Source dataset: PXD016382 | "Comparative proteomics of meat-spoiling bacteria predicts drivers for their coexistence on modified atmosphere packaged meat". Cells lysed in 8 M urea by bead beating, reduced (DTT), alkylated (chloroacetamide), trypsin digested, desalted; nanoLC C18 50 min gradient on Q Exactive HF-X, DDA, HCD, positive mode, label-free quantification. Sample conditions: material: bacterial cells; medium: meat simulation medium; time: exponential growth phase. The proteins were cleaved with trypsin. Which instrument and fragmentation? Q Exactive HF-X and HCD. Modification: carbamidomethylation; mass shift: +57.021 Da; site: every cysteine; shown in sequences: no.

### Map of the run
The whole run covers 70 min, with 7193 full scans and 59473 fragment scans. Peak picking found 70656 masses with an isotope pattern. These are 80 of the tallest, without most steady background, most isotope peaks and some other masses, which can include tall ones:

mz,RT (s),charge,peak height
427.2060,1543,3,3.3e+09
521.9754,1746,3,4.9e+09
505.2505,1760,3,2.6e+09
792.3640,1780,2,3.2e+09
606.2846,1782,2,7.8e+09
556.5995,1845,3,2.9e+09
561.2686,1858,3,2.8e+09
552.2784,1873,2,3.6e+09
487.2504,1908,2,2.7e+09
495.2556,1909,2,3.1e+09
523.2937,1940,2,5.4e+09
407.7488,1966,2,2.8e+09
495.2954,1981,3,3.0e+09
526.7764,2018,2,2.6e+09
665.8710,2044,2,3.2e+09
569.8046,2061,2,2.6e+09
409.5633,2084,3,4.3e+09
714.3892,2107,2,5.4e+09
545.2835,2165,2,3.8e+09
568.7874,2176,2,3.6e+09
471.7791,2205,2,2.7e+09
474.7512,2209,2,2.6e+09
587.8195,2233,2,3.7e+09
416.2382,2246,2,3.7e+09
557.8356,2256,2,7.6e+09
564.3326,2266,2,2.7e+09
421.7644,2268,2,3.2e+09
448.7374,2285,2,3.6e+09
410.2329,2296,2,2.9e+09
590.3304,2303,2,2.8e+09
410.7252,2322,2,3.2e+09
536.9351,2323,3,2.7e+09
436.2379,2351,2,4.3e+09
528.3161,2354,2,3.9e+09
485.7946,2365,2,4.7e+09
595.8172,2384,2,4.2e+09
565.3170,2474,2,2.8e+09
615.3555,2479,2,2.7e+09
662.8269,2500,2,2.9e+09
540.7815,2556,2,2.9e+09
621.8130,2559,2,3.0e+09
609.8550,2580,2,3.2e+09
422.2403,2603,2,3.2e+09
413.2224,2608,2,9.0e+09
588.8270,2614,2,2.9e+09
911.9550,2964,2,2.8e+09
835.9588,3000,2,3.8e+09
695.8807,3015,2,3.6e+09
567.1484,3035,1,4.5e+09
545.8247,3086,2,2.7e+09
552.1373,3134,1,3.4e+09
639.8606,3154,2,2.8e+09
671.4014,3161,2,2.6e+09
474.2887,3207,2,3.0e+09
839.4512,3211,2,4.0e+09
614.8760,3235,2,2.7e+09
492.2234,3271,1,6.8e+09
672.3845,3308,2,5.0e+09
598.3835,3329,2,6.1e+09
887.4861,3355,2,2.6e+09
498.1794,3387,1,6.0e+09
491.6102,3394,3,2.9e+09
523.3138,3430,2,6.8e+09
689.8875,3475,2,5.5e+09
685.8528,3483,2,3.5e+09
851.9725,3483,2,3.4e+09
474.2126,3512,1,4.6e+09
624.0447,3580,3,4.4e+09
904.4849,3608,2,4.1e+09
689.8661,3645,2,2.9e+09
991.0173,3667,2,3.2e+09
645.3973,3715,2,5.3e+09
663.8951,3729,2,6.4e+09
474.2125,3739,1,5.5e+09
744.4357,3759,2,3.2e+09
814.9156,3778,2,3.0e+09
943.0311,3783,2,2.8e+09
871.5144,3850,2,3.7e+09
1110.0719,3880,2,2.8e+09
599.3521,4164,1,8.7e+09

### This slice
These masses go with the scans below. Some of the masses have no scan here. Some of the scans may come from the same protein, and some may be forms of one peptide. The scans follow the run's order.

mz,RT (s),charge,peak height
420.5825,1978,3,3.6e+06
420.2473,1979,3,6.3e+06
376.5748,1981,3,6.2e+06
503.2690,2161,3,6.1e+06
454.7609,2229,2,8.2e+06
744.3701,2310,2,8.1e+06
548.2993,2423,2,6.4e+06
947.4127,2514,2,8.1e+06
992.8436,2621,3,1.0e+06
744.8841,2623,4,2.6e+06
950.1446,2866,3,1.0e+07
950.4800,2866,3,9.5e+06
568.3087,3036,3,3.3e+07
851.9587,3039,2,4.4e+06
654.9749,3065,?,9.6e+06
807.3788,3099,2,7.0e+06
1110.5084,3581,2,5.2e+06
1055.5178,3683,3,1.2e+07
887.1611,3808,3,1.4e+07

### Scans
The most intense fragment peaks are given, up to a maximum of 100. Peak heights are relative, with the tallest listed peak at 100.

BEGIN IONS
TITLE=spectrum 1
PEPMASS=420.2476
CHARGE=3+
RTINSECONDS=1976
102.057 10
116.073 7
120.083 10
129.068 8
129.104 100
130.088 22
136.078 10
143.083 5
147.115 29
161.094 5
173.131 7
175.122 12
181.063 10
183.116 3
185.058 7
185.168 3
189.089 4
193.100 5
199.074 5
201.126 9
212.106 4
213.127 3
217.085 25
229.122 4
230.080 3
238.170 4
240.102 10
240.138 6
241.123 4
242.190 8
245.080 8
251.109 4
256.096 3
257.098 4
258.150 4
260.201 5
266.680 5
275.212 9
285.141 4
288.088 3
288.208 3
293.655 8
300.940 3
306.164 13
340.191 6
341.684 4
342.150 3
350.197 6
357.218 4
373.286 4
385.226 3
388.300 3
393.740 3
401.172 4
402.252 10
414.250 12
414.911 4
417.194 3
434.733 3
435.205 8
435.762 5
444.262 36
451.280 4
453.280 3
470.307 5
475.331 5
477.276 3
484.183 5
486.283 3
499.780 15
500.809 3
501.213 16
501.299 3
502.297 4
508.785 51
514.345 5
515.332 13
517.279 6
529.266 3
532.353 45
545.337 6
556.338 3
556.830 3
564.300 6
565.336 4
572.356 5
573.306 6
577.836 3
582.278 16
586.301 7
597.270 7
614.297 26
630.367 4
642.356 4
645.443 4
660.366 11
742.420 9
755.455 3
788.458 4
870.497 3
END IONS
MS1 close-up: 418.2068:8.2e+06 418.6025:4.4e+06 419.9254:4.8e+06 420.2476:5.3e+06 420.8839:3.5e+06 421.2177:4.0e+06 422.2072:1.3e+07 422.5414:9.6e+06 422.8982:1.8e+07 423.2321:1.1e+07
Interpretation: DNDRLIGSLKK (high)
Source protein: UvrABC system protein A (uvrA, A0A2R7ZYT8)
Labelled peaks:
129.104: y1-H2O
532.353: y5
147.115: y1
614.297: b5
130.088: y1-NH3
501.213: b4
515.332: y9^2
275.212: y2
586.301: a5
597.270: b5-NH3
240.138: IGS-H2O internal
475.331: y4
266.680: y5^2
484.183: b4-NH3
514.345: y5-H2O
572.356: y10^2
251.109: b4^2
258.150: IGS internal
645.443: y6
238.170: y4^2
230.080: b2
388.300: y3
385.226: DRL internal

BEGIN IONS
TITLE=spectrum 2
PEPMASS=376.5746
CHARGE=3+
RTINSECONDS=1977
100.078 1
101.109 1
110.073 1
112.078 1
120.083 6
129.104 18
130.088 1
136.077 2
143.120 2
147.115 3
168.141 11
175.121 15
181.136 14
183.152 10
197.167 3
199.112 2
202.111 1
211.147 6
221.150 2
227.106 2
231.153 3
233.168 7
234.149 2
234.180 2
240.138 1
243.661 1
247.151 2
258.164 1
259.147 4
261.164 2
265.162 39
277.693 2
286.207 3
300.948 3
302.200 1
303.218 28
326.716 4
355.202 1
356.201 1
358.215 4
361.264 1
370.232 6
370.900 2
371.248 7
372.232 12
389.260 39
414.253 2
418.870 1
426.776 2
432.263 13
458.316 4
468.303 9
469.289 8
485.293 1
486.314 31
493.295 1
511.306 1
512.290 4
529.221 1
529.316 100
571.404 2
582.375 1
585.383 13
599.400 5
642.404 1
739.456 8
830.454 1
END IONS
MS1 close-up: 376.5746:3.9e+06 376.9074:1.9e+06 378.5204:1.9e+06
Interpretation: KFIPIPEKR (high)
Source protein: UvrABC system protein A (uvrA, A0A2R7ZYT8)
Labelled peaks:
529.316: y4
265.162: y4^2
389.260: b3
486.314: b4
303.218: y2
175.121: y1
432.263: y3
372.232: b3-NH3
183.152: IP-CO internal
468.303: b4-H2O
739.456: y6
469.289: b4-NH3
371.248: b3-H2O
233.168: FI-CO internal
370.232: y6^2
211.147: IP internal
120.083: imm. F
599.400: b5
512.290: y4-NH3
259.147: b2-NH3
458.316: a4
358.215: FIP internal
227.106: PE internal
370.900: parent-NH3^3
426.776: y7^2
199.112: PE-CO internal
261.164: FI internal
571.404: a5
414.253: y3-H2O
511.306: y4-H2O
582.375: b5-NH3
243.661: b4^2
258.164: b2-H2O
642.404: y5
101.109: a1
355.202: PEK internal
361.264: a3

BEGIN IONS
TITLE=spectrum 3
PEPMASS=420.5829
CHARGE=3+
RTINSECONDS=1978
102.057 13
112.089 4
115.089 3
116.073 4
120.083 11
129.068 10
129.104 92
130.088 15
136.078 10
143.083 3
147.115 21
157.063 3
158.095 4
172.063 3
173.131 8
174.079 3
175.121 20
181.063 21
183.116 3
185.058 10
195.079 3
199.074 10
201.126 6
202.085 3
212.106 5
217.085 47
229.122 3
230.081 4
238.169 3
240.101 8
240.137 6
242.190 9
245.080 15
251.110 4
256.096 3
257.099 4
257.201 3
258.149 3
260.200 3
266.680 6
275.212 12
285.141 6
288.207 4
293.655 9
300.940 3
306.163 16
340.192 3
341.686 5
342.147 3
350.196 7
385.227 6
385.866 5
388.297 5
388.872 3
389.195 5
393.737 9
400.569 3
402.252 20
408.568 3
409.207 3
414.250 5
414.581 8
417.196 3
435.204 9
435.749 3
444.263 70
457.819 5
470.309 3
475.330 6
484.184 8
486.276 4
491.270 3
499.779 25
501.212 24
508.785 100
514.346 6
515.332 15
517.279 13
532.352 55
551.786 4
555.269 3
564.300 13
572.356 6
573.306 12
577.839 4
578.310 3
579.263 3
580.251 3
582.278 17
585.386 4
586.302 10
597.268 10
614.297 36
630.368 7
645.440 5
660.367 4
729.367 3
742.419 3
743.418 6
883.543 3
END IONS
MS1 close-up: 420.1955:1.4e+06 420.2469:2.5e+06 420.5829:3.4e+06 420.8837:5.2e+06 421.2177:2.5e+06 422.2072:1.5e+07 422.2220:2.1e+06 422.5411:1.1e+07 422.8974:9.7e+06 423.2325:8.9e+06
Interpretation: DNDRLIGSLKK via the M+1 peak (high)
Source protein: UvrABC system protein A (uvrA, A0A2R7ZYT8)
Labelled peaks:
129.104: y1-H2O
532.352: y5
614.297: b5
501.212: b4
147.115: y1
515.332: y9^2
130.088: y1-NH3
275.212: y2
597.268: b5-NH3
586.302: a5
484.184: b4-NH3
266.680: y5^2
572.356: y10^2
514.346: y5-H2O
475.330: y4
385.227: DRL internal
240.137: IGS-H2O internal
645.440: y6
388.297: y3
457.819: y8^2
230.081: b2
251.110: b4^2
112.089: imm. R-NH3
258.149: IGS internal
202.085: a2
238.169: y4^2
257.201: y2-H2O

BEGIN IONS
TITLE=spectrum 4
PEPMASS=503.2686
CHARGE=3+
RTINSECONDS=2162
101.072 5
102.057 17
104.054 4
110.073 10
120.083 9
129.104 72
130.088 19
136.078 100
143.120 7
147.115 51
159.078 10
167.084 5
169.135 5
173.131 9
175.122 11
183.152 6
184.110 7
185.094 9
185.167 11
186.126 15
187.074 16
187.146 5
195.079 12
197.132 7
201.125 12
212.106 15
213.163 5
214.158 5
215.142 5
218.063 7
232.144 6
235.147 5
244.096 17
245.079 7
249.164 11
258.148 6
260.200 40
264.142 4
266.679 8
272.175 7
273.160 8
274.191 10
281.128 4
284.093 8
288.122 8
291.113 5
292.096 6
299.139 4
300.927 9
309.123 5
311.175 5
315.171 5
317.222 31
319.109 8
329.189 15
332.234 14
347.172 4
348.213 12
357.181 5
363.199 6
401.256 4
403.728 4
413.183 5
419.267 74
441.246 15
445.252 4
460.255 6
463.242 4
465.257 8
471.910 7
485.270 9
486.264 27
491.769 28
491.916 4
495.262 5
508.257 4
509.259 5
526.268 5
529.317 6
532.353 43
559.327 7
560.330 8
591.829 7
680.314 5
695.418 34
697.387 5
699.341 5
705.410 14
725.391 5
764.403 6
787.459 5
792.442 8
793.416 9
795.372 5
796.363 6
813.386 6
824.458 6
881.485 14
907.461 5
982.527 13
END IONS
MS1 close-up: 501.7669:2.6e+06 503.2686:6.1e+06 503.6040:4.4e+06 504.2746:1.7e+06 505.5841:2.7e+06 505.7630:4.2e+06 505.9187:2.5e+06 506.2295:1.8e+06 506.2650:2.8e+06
Interpretation: NPNSLTGEYLSGKK (high)
Source protein: UvrABC system protein A (uvrA, A0A2R7ZYT8)
Labelled peaks:
136.078: imm. Y
419.267: y4
129.104: y1-H2O
147.115: y1
532.353: y5
695.418: y6
491.769: y9^2
130.088: y1-NH3
102.057: imm. E
187.074: GE internal
212.106: b2
186.126: GK internal
441.246: y8^2
332.234: y3
881.485: y8
982.527: y9
201.125: SL internal
348.213: y6^2
195.079: b2-NH3
159.078: TG internal
173.131: SL-CO internal
273.160: SGK internal
288.122: TGE internal
465.257: y13^3
266.679: y5^2
591.829: y11^2
197.132: LT-H2O internal
184.110: a2
796.363: b8-NH3
813.386: b8
258.148: LSG internal
824.458: y7
795.372: b8-H2O
309.123: b3-NH3
413.183: b4
526.268: b5
215.142: LT internal
315.171: NSL internal
187.146: LT-CO internal
401.256: y4-H2O
281.128: PNS-H2O internal
403.728: y7-H2O^2
299.139: PNS internal
508.257: b5-H2O

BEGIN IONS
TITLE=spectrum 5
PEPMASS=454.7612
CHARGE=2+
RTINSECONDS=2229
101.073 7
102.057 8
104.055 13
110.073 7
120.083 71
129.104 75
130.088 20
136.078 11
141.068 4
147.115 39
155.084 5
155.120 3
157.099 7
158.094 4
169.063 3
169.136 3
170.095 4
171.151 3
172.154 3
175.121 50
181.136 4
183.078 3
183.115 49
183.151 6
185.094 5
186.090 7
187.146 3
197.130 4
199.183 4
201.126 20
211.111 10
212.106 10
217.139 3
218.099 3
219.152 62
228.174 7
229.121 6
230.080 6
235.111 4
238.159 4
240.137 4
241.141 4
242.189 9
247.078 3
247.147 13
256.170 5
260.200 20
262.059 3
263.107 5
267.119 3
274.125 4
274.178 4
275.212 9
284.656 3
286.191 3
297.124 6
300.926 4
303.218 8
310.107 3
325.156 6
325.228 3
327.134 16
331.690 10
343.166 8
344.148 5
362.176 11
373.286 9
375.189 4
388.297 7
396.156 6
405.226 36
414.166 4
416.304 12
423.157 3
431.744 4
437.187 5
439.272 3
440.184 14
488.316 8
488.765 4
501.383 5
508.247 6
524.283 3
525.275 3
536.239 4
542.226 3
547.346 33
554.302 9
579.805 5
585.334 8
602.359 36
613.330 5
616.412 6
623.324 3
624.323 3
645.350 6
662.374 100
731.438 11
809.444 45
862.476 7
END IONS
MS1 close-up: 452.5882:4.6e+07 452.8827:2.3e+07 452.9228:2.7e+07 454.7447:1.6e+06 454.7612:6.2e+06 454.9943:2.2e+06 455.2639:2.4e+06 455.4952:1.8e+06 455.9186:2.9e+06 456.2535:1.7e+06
Interpretation: VFDMIKR (high)
Source protein: UvrABC system protein A (uvrA, A0A2R7ZYT8)
Labelled peaks:
662.374: y5
120.083: imm. F
219.152: a2
175.121: y1
809.444: y6
405.226: y6^2
547.346: y4
104.055: imm. M
247.147: b2
416.304: y3
362.176: b3
331.690: y5^2
242.189: IK internal
303.218: y2
645.350: y5-NH3
263.107: FD internal
158.094: y1-NH3
235.111: FD-CO internal
274.178: y4^2
286.191: y2-NH3
247.078: DM internal

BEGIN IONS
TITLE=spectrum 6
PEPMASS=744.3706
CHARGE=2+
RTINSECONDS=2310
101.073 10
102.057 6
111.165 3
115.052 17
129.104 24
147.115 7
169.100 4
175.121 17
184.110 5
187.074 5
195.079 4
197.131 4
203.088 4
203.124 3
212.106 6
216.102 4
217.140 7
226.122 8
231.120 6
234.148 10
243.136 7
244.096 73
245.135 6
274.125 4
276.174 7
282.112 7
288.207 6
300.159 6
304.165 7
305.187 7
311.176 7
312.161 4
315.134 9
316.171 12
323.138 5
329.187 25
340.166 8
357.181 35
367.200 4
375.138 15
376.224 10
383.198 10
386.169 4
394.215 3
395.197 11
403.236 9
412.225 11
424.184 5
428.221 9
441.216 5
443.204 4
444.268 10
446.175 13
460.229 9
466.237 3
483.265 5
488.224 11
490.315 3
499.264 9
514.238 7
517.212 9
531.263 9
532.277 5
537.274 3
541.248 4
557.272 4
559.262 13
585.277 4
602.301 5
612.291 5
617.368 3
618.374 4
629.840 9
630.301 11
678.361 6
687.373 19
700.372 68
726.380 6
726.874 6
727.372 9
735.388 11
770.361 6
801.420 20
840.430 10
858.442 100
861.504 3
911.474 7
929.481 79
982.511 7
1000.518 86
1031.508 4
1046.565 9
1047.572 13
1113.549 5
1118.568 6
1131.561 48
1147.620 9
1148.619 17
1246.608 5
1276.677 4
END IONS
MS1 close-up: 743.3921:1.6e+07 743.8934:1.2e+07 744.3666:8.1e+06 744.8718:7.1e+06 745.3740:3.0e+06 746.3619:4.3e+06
Interpretation: GGEIMAAGTPAEVER (high)
Source protein: UvrABC system protein A (uvrA, A0A2R7ZYT8)
Labelled peaks:
858.442: y8
1000.518: y10
929.481: y9
244.096: b3
700.372: y6
1131.561: y11
357.181: b4
329.187: a4
801.420: y7
175.121: y1
115.052: b2
559.262: b6
316.171: IMA internal
630.301: b7
488.224: b5
840.430: y8-H2O
460.229: a5
403.236: y3
531.263: a6
911.474: y9-H2O
243.136: EI internal
982.511: y10-H2O
217.140: IM-CO internal
304.165: y2
102.057: imm. E
770.361: b9-H2O
245.135: IM internal
300.159: GEI internal
602.301: a7
187.074: GE internal
532.277: y4
612.291: b7-H2O
1113.549: y11-H2O
216.102: a3
203.088: MA internal
169.100: PA internal
274.125: MAA internal
541.248: b6-H2O

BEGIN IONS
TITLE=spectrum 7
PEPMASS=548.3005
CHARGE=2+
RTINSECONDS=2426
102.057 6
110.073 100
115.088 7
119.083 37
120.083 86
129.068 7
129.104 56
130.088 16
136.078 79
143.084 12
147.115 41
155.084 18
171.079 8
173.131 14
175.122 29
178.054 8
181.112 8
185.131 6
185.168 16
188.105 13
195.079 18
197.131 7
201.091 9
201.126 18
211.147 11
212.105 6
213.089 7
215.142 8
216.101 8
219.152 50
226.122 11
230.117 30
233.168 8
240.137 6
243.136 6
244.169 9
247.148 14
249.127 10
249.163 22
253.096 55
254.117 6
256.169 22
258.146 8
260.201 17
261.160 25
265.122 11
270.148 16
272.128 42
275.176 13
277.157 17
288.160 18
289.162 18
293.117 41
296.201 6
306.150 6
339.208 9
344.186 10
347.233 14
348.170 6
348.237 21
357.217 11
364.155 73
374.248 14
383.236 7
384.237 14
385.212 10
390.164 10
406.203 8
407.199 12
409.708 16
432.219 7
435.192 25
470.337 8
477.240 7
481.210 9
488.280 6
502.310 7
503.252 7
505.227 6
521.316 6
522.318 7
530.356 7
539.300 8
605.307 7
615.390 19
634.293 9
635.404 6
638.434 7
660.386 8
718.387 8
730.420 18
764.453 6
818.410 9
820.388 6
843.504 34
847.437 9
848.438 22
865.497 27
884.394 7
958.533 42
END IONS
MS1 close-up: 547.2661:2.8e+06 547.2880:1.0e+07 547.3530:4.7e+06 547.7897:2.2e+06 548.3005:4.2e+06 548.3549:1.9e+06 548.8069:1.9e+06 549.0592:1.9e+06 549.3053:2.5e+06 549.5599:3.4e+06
Interpretation: HDIDIVIDR (high)
Source protein: UvrABC system protein A (uvrA, A0A2R7ZYT8)
Labelled peaks:
110.073: imm. H
253.096: b2
958.533: y8
843.504: y7
175.122: y1
615.390: y5
730.420: y6
481.210: b4
539.300: parent-H2O^2
348.170: b3-H2O

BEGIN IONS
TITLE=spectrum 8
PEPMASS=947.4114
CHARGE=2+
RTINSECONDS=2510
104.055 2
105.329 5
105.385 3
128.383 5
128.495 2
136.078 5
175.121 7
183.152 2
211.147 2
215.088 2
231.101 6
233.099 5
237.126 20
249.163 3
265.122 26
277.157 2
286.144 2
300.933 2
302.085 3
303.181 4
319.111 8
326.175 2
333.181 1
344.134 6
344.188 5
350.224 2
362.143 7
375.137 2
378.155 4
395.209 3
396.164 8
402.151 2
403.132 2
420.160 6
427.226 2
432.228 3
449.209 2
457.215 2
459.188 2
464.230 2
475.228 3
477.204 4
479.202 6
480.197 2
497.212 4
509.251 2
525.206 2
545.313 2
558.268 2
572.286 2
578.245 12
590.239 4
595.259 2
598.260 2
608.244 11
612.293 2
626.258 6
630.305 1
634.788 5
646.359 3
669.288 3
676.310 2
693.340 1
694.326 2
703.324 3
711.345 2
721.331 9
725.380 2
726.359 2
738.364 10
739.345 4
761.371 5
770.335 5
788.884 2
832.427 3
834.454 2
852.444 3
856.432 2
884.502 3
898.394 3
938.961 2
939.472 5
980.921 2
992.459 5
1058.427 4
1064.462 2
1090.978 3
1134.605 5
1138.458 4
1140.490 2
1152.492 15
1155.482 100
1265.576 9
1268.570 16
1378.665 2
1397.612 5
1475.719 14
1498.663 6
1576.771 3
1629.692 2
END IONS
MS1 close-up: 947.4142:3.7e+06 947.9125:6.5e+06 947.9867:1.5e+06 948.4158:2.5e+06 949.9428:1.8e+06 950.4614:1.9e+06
Interpretation: TYMTELPCQTCNGYR (high)
Source protein: UvrABC system protein A (uvrA, A0A2R7ZYT8)
Labelled peaks:
1155.482: y9
265.122: b2
237.126: a2
1268.570: y10
578.245: y9^2
608.244: b5-H2O
721.331: b6-H2O
396.164: b3
362.143: MTE internal
175.121: y1
1498.663: y12
479.202: b4-H2O
626.258: b5
231.101: TE internal
344.134: MTE-H2O internal
1397.612: y11
770.335: y6
344.188: TEL internal
136.078: imm. Y
634.788: y10^2
233.099: MT internal
1058.427: y8
497.212: b4
739.345: b6
378.155: b3-H2O
1138.458: y9-NH3
898.394: y7
475.228: MTEL internal
669.288: y5
395.209: y3
215.088: MT-H2O internal
509.251: y4
211.147: LP internal
183.152: LP-CO internal
104.055: imm. M
1629.692: y13
711.345: a6
326.175: TEL-H2O internal
525.206: YMTE internal
598.260: a5
Likely co-fragmented peptide: NGM[Oxidation]TPIICCGETLEQR/2 at m/z 947.95, with y2 303.181, b3 319.111, b4 420.160, y3 432.228, y4 545.313, y5 646.359, y7 832.427, y8 992.459, y9 1152.492, y10 1265.576, y11 1378.665, y12 1475.719, y13 1576.771

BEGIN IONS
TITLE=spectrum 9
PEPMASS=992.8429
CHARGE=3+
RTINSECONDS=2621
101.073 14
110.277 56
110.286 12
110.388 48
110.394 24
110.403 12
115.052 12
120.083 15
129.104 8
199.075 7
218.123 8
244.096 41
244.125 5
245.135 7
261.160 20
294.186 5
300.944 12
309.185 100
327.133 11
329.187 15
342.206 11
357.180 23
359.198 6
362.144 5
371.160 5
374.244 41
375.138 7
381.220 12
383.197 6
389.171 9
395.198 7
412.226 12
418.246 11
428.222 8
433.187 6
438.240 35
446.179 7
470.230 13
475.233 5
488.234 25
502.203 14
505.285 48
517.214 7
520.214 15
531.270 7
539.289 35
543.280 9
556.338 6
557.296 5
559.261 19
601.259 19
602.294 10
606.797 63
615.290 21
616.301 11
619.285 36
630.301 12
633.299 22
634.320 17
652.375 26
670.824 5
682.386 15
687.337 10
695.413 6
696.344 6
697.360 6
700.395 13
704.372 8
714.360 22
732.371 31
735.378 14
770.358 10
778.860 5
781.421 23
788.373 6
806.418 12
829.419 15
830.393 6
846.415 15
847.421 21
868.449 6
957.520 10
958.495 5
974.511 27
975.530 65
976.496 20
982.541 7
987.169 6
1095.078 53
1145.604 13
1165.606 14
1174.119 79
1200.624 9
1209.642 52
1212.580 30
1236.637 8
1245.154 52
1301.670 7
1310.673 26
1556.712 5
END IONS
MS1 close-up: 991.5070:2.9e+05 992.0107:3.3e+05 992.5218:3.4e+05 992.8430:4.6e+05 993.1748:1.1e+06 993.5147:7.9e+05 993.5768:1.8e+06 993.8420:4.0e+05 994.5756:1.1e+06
Relative to scan 6, the neutral mass is about 1488.78 Da heavier. Shared peaks include scan 6's b2, b3, b4, b6 and b7.
Interpretation: GGEIMAAGTPAEVERNPNSLTGEYLSGKK (fairly high)
Source protein: UvrABC system protein A (uvrA, A0A2R7ZYT8)
Labelled peaks:
1174.119: y22^2
1095.078: y20^2
1245.154: y24^2
1209.642: y23^2
244.096: b3
1310.673: y25^2
357.180: b4
559.261: b6
329.187: a4
1145.604: y21^2
630.301: b7
115.052: b2
412.226: PNSL internal
770.358: b9-H2O
1200.624: y23-H2O^2
1236.637: y24-NH3^2
129.104: y1-H2O
531.270: a6
982.541: y9
1301.670: y25-H2O^2
359.198: SLTG internal
695.413: y6
788.373: b9
987.169: parent-NH3^3

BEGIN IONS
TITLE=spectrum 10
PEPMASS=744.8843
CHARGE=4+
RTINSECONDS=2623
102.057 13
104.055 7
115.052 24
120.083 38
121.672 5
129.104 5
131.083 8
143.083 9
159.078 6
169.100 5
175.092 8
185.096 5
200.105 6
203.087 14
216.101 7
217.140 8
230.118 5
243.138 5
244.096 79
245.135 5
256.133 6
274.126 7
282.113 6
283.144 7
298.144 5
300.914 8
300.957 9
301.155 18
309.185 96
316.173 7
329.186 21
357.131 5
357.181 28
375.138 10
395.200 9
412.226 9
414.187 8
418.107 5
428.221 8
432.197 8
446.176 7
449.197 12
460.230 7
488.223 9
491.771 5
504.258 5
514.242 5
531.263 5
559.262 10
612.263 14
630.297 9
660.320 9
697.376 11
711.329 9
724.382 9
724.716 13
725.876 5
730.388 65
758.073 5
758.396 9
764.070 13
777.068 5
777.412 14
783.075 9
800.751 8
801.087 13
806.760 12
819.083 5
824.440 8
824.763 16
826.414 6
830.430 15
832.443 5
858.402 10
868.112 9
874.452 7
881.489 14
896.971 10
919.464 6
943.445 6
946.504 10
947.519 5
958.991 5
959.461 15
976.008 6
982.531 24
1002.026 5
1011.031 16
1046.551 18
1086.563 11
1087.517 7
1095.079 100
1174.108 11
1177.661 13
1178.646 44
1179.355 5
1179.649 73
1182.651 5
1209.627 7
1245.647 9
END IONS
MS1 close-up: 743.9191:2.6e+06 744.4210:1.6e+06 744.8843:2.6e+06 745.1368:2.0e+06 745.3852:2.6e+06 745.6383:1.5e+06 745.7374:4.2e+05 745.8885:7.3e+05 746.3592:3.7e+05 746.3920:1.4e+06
Same neutral mass as scan 9, in a different charge state and at about the same time. Shared peaks include that scan's b3, b4, b6, b7, y9, y20^2, y22^2 and y23^2.
Interpretation: GGEIMAAGTPAEVERNPNSLTGEYLSGKK (high)
Source protein: UvrABC system protein A (uvrA, A0A2R7ZYT8)
Labelled peaks:
1095.079: y20^2
244.096: b3
730.388: y20^3
357.181: b4
982.531: y9
115.052: b2
329.186: a4
301.155: AAGT internal
1046.551: y19^2
1011.031: y18^2
830.430: y24^3
203.087: MA internal
881.489: y8
764.070: y21^3
102.057: imm. E
806.760: y23^3
1174.108: y22^2
697.376: y13^2
1086.563: y20-NH3^2
896.971: y16^2
946.504: y17^2
559.262: b6
143.083: AA internal
783.075: y22^3
488.223: b5
412.226: PNSL internal
630.297: b7
217.140: IM-CO internal
131.083: GT-CO internal
175.092: MA-CO internal
274.126: MAA internal
460.230: a5
216.101: a3
104.055: imm. M
1209.627: y23^2
316.173: IMA internal
256.133: GTP internal
159.078: GT internal
200.105: AAG internal
230.118: AGT internal
129.104: y1-H2O
1002.026: y18-H2O^2
531.263: a6
298.144: PAE internal
169.100: PA internal
1182.651: y11
832.443: y15^2
243.138: EI internal
491.771: y9^2
245.135: IM internal

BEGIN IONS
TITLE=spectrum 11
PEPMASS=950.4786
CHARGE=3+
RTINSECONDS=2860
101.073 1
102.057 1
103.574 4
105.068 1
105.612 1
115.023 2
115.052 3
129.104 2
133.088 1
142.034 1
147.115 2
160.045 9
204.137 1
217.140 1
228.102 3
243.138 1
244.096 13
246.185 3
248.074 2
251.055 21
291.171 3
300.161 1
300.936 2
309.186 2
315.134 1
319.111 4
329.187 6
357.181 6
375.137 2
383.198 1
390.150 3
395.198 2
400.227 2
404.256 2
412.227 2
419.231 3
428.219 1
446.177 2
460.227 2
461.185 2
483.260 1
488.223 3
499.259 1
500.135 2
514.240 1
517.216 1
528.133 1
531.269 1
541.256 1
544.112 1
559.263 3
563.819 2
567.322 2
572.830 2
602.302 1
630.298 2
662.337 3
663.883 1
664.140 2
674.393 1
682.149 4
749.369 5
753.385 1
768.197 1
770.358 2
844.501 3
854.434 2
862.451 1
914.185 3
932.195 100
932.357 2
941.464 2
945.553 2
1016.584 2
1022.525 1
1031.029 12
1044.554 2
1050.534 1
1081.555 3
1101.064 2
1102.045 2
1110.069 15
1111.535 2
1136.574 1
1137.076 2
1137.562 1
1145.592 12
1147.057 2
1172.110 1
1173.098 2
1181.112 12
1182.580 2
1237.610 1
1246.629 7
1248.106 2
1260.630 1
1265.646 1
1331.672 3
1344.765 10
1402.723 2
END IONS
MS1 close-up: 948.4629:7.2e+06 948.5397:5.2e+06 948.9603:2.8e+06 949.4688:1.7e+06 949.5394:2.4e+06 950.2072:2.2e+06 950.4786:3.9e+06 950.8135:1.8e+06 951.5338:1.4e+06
Interpretation: GGEIMAAGTPAEVERNPNSLTGEYLSGK via the M+1 peak (high)
Source protein: UvrABC system protein A (uvrA, A0A2R7ZYT8)
Labelled peaks:
1110.069: y21^2
244.096: b3
1031.029: y19^2
1181.112: y23^2
1145.592: y22^2
1246.629: y24^2
357.181: b4
329.187: a4
559.263: b6
1081.555: y20^2
115.052: b2
291.171: y3
488.223: b5
1137.076: y22-NH3^2
412.227: PNSL internal
630.298: b7
854.434: y8
1101.064: y21-H2O^2
147.115: y1
567.322: y5
770.358: b9-H2O
404.256: y4
129.104: y1-H2O
460.227: a5
1022.525: y19-NH3^2
1136.574: y22-H2O^2
753.385: y7
531.269: a6
602.302: a7
1237.610: y24-H2O^2
541.256: b6-H2O
204.137: y2
300.161: GEI internal
1265.646: y12
102.057: imm. E

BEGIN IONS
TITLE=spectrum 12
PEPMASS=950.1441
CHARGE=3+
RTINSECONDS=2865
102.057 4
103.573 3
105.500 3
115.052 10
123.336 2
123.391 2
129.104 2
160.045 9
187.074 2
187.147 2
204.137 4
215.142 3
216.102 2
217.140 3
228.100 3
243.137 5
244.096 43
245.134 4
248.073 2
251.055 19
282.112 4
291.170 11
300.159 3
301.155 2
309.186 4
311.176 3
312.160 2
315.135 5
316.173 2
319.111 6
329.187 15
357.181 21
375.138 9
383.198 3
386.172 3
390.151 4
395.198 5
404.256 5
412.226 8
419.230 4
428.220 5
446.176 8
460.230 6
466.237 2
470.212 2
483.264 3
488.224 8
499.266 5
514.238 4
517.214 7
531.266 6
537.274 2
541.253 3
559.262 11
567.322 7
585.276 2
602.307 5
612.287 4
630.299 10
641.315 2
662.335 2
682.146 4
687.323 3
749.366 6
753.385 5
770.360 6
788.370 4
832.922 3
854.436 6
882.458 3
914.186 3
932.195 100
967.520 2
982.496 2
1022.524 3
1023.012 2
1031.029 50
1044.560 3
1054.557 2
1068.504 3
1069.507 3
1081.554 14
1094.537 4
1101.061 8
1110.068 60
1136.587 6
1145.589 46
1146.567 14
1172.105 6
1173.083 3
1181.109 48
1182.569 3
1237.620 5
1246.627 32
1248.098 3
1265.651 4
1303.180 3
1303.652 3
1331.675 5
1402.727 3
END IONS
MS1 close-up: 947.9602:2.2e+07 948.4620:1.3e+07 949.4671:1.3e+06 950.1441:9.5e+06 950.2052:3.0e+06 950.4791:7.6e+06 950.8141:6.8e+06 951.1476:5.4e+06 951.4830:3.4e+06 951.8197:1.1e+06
Against scan 9, the neutral mass is about 128.10 Da lighter. Shared peaks include that scan's b2, b3, b4, b6, b7 and b9. Shifted by that mass, divided by the ion's charge: that scan's y6 to 567.322 (y5 here), y9 to 854.436 (y8 here), y20^2 to 1031.029 (y19^2 here), y21^2 to 1081.554 (y20^2 here), y22^2 to 1110.068 (y21^2 here).
Interpretation: GGEIMAAGTPAEVERNPNSLTGEYLSGK (high)
Source protein: UvrABC system protein A (uvrA, A0A2R7ZYT8)
Labelled peaks:
1110.068: y21^2
1031.029: y19^2
1181.109: y23^2
1145.589: y22^2
244.096: b3
1246.627: y24^2
357.181: b4
329.187: a4
1081.554: y20^2
559.262: b6
291.170: y3
115.052: b2
630.299: b7
488.224: b5
412.226: PNSL internal
1101.061: y21-H2O^2
567.322: y5
1172.105: y23-H2O^2
460.230: a5
531.266: a6
770.360: b9-H2O
854.436: y8
1136.587: y22-H2O^2
753.385: y7
1237.620: y24-H2O^2
404.256: y4
602.307: a7
243.137: EI internal
499.266: VERN internal
788.370: b9
1265.651: y12
102.057: imm. E
204.137: y2
612.287: b7-H2O
245.134: IM internal
1022.524: y19-NH3^2
541.253: b6-H2O
882.458: y16^2
215.142: LT internal
217.140: IM-CO internal
300.159: GEI internal
832.922: y15^2
687.323: b8
1303.180: y25^2
470.212: b5-H2O
1054.557: y10
967.520: y9
982.496: y18^2
187.074: GE internal
187.147: LT-CO internal
129.104: y1-H2O
316.173: IMA internal
216.102: a3
301.155: AAGT internal

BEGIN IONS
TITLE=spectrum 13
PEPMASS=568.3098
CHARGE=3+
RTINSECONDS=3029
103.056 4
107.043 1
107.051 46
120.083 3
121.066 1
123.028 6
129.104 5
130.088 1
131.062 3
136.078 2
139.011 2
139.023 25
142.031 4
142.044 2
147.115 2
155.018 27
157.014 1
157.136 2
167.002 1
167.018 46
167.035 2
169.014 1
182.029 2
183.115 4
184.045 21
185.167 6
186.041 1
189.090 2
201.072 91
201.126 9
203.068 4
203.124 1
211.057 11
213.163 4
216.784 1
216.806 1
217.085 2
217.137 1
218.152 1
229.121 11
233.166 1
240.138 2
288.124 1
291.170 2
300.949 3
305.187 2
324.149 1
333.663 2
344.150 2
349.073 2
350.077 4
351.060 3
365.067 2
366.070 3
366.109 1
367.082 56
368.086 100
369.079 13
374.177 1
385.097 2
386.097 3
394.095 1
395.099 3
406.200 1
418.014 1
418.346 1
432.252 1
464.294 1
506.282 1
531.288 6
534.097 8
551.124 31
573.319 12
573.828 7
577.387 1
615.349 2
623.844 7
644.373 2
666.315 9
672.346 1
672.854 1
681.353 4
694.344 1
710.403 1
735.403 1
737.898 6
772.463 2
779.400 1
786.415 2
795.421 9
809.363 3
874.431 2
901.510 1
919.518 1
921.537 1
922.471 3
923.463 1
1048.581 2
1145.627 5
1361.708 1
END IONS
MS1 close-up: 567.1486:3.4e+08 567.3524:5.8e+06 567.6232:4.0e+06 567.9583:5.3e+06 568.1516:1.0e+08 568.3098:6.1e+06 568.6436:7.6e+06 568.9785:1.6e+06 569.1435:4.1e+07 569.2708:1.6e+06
Interpretation: IDLDTPFEKLPESAK (fairly high)
Source protein: UvrABC system protein A (uvrA, A0A2R7ZYT8)
Labelled peaks:
573.319: y10^2
229.121: b2
795.421: y14^2
201.126: a2
623.844: y11^2
531.288: y5
737.898: y13^2
1145.627: y10
129.104: y1-H2O
681.353: y12^2
120.083: imm. F
305.187: y3
147.115: y1
644.373: y6
772.463: y7
786.415: y14-H2O^2
1048.581: y9
672.854: y12-NH3^2
672.346: y12-H2O^2
901.510: y8
1361.708: y12
218.152: y2
130.088: y1-NH3
Likely co-fragmented peptide: WHDVGVDILPYDGSK/3 at m/z 567.62, with y3 291.170, b2 324.149, y4 406.200, y6 666.315, y7 779.400, b7 809.363

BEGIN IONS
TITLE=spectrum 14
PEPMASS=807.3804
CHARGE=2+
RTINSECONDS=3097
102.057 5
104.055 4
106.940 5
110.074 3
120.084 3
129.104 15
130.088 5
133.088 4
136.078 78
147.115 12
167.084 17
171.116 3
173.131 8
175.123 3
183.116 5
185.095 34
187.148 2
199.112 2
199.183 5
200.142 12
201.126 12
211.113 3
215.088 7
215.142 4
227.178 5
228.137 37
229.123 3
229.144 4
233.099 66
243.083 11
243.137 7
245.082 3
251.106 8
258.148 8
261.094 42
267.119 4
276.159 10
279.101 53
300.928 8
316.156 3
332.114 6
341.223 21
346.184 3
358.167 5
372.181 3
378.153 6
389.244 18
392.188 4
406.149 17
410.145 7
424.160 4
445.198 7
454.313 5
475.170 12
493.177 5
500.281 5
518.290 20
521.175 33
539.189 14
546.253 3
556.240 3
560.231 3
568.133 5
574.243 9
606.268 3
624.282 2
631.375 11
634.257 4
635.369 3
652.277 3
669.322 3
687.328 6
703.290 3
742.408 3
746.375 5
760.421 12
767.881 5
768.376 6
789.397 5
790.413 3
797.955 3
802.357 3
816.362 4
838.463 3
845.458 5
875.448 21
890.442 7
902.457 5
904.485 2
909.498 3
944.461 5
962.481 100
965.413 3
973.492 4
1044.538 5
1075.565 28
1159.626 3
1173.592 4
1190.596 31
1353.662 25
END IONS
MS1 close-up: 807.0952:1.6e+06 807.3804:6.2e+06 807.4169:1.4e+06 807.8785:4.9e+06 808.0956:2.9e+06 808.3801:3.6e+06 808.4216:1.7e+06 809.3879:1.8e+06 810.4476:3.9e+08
Interpretation: EMYDISDEIELEK (high)
Source protein: UvrABC system protein A (uvrA, A0A2R7ZYT8)
Labelled peaks:
962.481: y8
136.078: imm. Y
233.099: a2
279.101: YD internal
261.094: b2
521.175: b4-H2O
1190.596: y10
1075.565: y9
1353.662: y11
875.448: y7
518.290: y4
389.244: y3
406.149: b3-H2O
129.104: y1-H2O
539.189: b4
201.126: IS internal
147.115: y1
760.421: y6
631.375: y5
243.083: b2-H2O
276.159: y2
173.131: IS-CO internal
258.148: y2-H2O
251.106: YD-CO internal
445.198: ISDE internal
410.145: MYD internal
243.137: EI internal
332.114: SDE internal
130.088: y1-NH3
102.057: a1
358.167: DEI internal
500.281: y4-H2O
183.116: IS-H2O internal
634.257: b5-H2O
215.142: EI-CO internal
104.055: imm. M
424.160: b3
392.188: YDI internal
372.181: EIE internal
229.123: DI internal
245.082: DE internal
652.277: b5
742.408: y6-H2O
316.156: DIS internal
624.282: a5

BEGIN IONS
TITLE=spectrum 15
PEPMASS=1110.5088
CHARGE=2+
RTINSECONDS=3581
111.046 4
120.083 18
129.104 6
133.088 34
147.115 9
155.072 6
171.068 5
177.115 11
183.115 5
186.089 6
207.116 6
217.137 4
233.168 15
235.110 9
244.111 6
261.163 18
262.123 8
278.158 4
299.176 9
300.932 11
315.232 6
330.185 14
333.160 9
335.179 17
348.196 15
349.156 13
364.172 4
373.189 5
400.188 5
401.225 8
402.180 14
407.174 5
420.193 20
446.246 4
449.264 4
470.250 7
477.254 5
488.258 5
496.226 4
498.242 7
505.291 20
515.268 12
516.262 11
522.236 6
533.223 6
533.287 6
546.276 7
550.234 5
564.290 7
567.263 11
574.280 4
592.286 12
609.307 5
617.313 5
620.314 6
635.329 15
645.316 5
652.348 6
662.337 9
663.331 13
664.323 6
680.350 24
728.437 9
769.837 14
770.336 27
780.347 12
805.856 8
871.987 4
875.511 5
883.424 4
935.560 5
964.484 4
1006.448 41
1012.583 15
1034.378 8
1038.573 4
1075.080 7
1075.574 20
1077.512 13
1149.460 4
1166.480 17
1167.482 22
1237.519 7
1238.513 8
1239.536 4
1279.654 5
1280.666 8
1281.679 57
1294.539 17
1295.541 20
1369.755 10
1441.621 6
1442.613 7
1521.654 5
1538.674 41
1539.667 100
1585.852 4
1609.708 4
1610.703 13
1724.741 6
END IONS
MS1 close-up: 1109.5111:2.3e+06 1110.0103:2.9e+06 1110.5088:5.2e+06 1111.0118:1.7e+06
Interpretation: LFSFNAPFGACPECDGLGMK via the M+2 peak (high)
Source protein: UvrABC system protein A (uvrA, A0A2R7ZYT8)
Labelled peaks:
1539.667: y14 13C
1538.674: y14
1006.448: y9
770.336: y14^2 13C
680.350: b6
1167.482: y10 13C
505.291: y5
1295.541: y12 13C
420.193: SFNA internal
120.083: imm. F
261.163: b2
1166.480: y10
1294.539: y12
335.179: y3
233.168: a2
348.196: b3
330.185: b3-H2O
769.837: y14^2
349.156: SFN internal
663.331: b6-NH3
1610.703: y15 13C
592.286: b5-NH3
780.347: y7
662.337: b6-H2O
333.160: FNA internal
147.115: y1
1238.513: y11 13C
1442.613: y13 13C
1237.519: y11
533.223: PFGAC internal
620.314: y6
129.104: y1-H2O
1441.621: y13
1521.654: y14-NH3
488.258: y5-NH3
609.307: b5
477.254: b4-H2O
1609.708: y15
496.226: FSFN internal
278.158: y2
1149.460: y10-NH3

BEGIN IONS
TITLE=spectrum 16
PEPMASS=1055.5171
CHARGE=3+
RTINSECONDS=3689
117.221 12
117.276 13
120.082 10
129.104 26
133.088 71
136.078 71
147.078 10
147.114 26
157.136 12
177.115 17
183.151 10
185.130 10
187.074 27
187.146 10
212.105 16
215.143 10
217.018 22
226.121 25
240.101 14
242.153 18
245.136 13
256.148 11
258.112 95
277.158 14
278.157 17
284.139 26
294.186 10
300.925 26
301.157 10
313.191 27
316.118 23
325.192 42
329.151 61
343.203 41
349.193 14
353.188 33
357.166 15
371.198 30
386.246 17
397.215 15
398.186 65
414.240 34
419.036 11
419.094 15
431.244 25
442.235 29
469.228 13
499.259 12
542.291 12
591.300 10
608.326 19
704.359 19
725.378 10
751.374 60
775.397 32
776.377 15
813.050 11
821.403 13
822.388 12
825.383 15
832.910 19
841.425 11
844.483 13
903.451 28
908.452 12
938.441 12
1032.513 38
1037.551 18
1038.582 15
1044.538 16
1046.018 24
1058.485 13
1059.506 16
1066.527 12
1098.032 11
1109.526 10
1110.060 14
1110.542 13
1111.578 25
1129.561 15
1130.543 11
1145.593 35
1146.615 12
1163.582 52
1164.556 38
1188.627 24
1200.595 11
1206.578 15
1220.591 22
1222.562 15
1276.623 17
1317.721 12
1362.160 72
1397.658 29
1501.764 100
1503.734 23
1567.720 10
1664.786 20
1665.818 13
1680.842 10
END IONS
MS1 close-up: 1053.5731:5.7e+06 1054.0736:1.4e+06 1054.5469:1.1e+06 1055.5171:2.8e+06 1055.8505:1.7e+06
Interpretation: EGAIAPWNPISSNYYPQMLEQACLHFK (high)
Source protein: UvrABC system protein A (uvrA, A0A2R7ZYT8)
Labelled peaks:
1501.764: y12
258.112: b3
1362.160: y22^2
136.078: imm. Y
398.186: PWN internal
329.151: EQA internal
751.374: y12^2
1163.582: y19^2
325.192: NPI internal
343.203: a4
1032.513: y8
1145.593: y9
414.240: a5
353.188: b4-H2O
775.397: y6
371.198: b4
442.235: b5
1397.658: y23^2
903.451: y7
187.074: b2
313.191: GAIA internal
147.114: y1
129.104: y1-H2O
431.244: y3
1220.591: y20^2
1664.786: y13
608.326: PWNPI internal
704.359: y5
832.910: y13^2
242.153: GAI internal
1276.623: y10
357.166: PQM internal
1206.578: b12-NH3
240.101: b3-H2O
277.158: y2-NH3
1058.485: y17^2
469.228: APWN internal
821.403: b8-H2O
499.259: PISSN internal
822.388: b8-NH3
294.186: y2
725.378: b7
120.082: imm. F

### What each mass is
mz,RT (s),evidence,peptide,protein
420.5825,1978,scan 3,DNDRLIGSLKK via the M+1 peak,uvrA
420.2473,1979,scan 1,DNDRLIGSLKK,uvrA
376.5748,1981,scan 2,KFIPIPEKR,uvrA
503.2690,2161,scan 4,NPNSLTGEYLSGKK,uvrA
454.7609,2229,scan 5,VFDMIKR,uvrA
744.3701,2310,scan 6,GGEIMAAGTPAEVER,uvrA
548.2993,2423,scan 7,HDIDIVIDR,uvrA
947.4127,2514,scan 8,TYMTELPCQTCNGYR,uvrA
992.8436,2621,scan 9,GGEIMAAGTPAEVERNPNSLTGEYLSGKK,uvrA
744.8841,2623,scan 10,GGEIMAAGTPAEVERNPNSLTGEYLSGKK,uvrA
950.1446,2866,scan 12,GGEIMAAGTPAEVERNPNSLTGEYLSGK,uvrA
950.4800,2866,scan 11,GGEIMAAGTPAEVERNPNSLTGEYLSGK via the M+1 peak,uvrA
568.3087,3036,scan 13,IDLDTPFEKLPESAK,uvrA
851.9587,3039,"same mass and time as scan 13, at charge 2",IDLDTPFEKLPESAK,uvrA
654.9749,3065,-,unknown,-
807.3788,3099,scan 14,EMYDISDEIELEK,uvrA
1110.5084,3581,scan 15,LFSFNAPFGACPECDGLGMK via the M+2 peak,uvrA
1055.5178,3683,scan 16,EGAIAPWNPISSNYYPQMLEQACLHFK,uvrA
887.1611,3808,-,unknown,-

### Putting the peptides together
- Scans 1, 2, 3, 4, 5, 6, 7, 8, 9, 10, 11, 12, 13, 14, 15 and 16: 13 peptides of UvrABC system protein A (uvrA, A0A2R7ZYT8). These scans cover residues 167-173, 184-196, 200-208, 266-285, 303-344, 399-413, 523-533 and 568-604 of its 947 residues.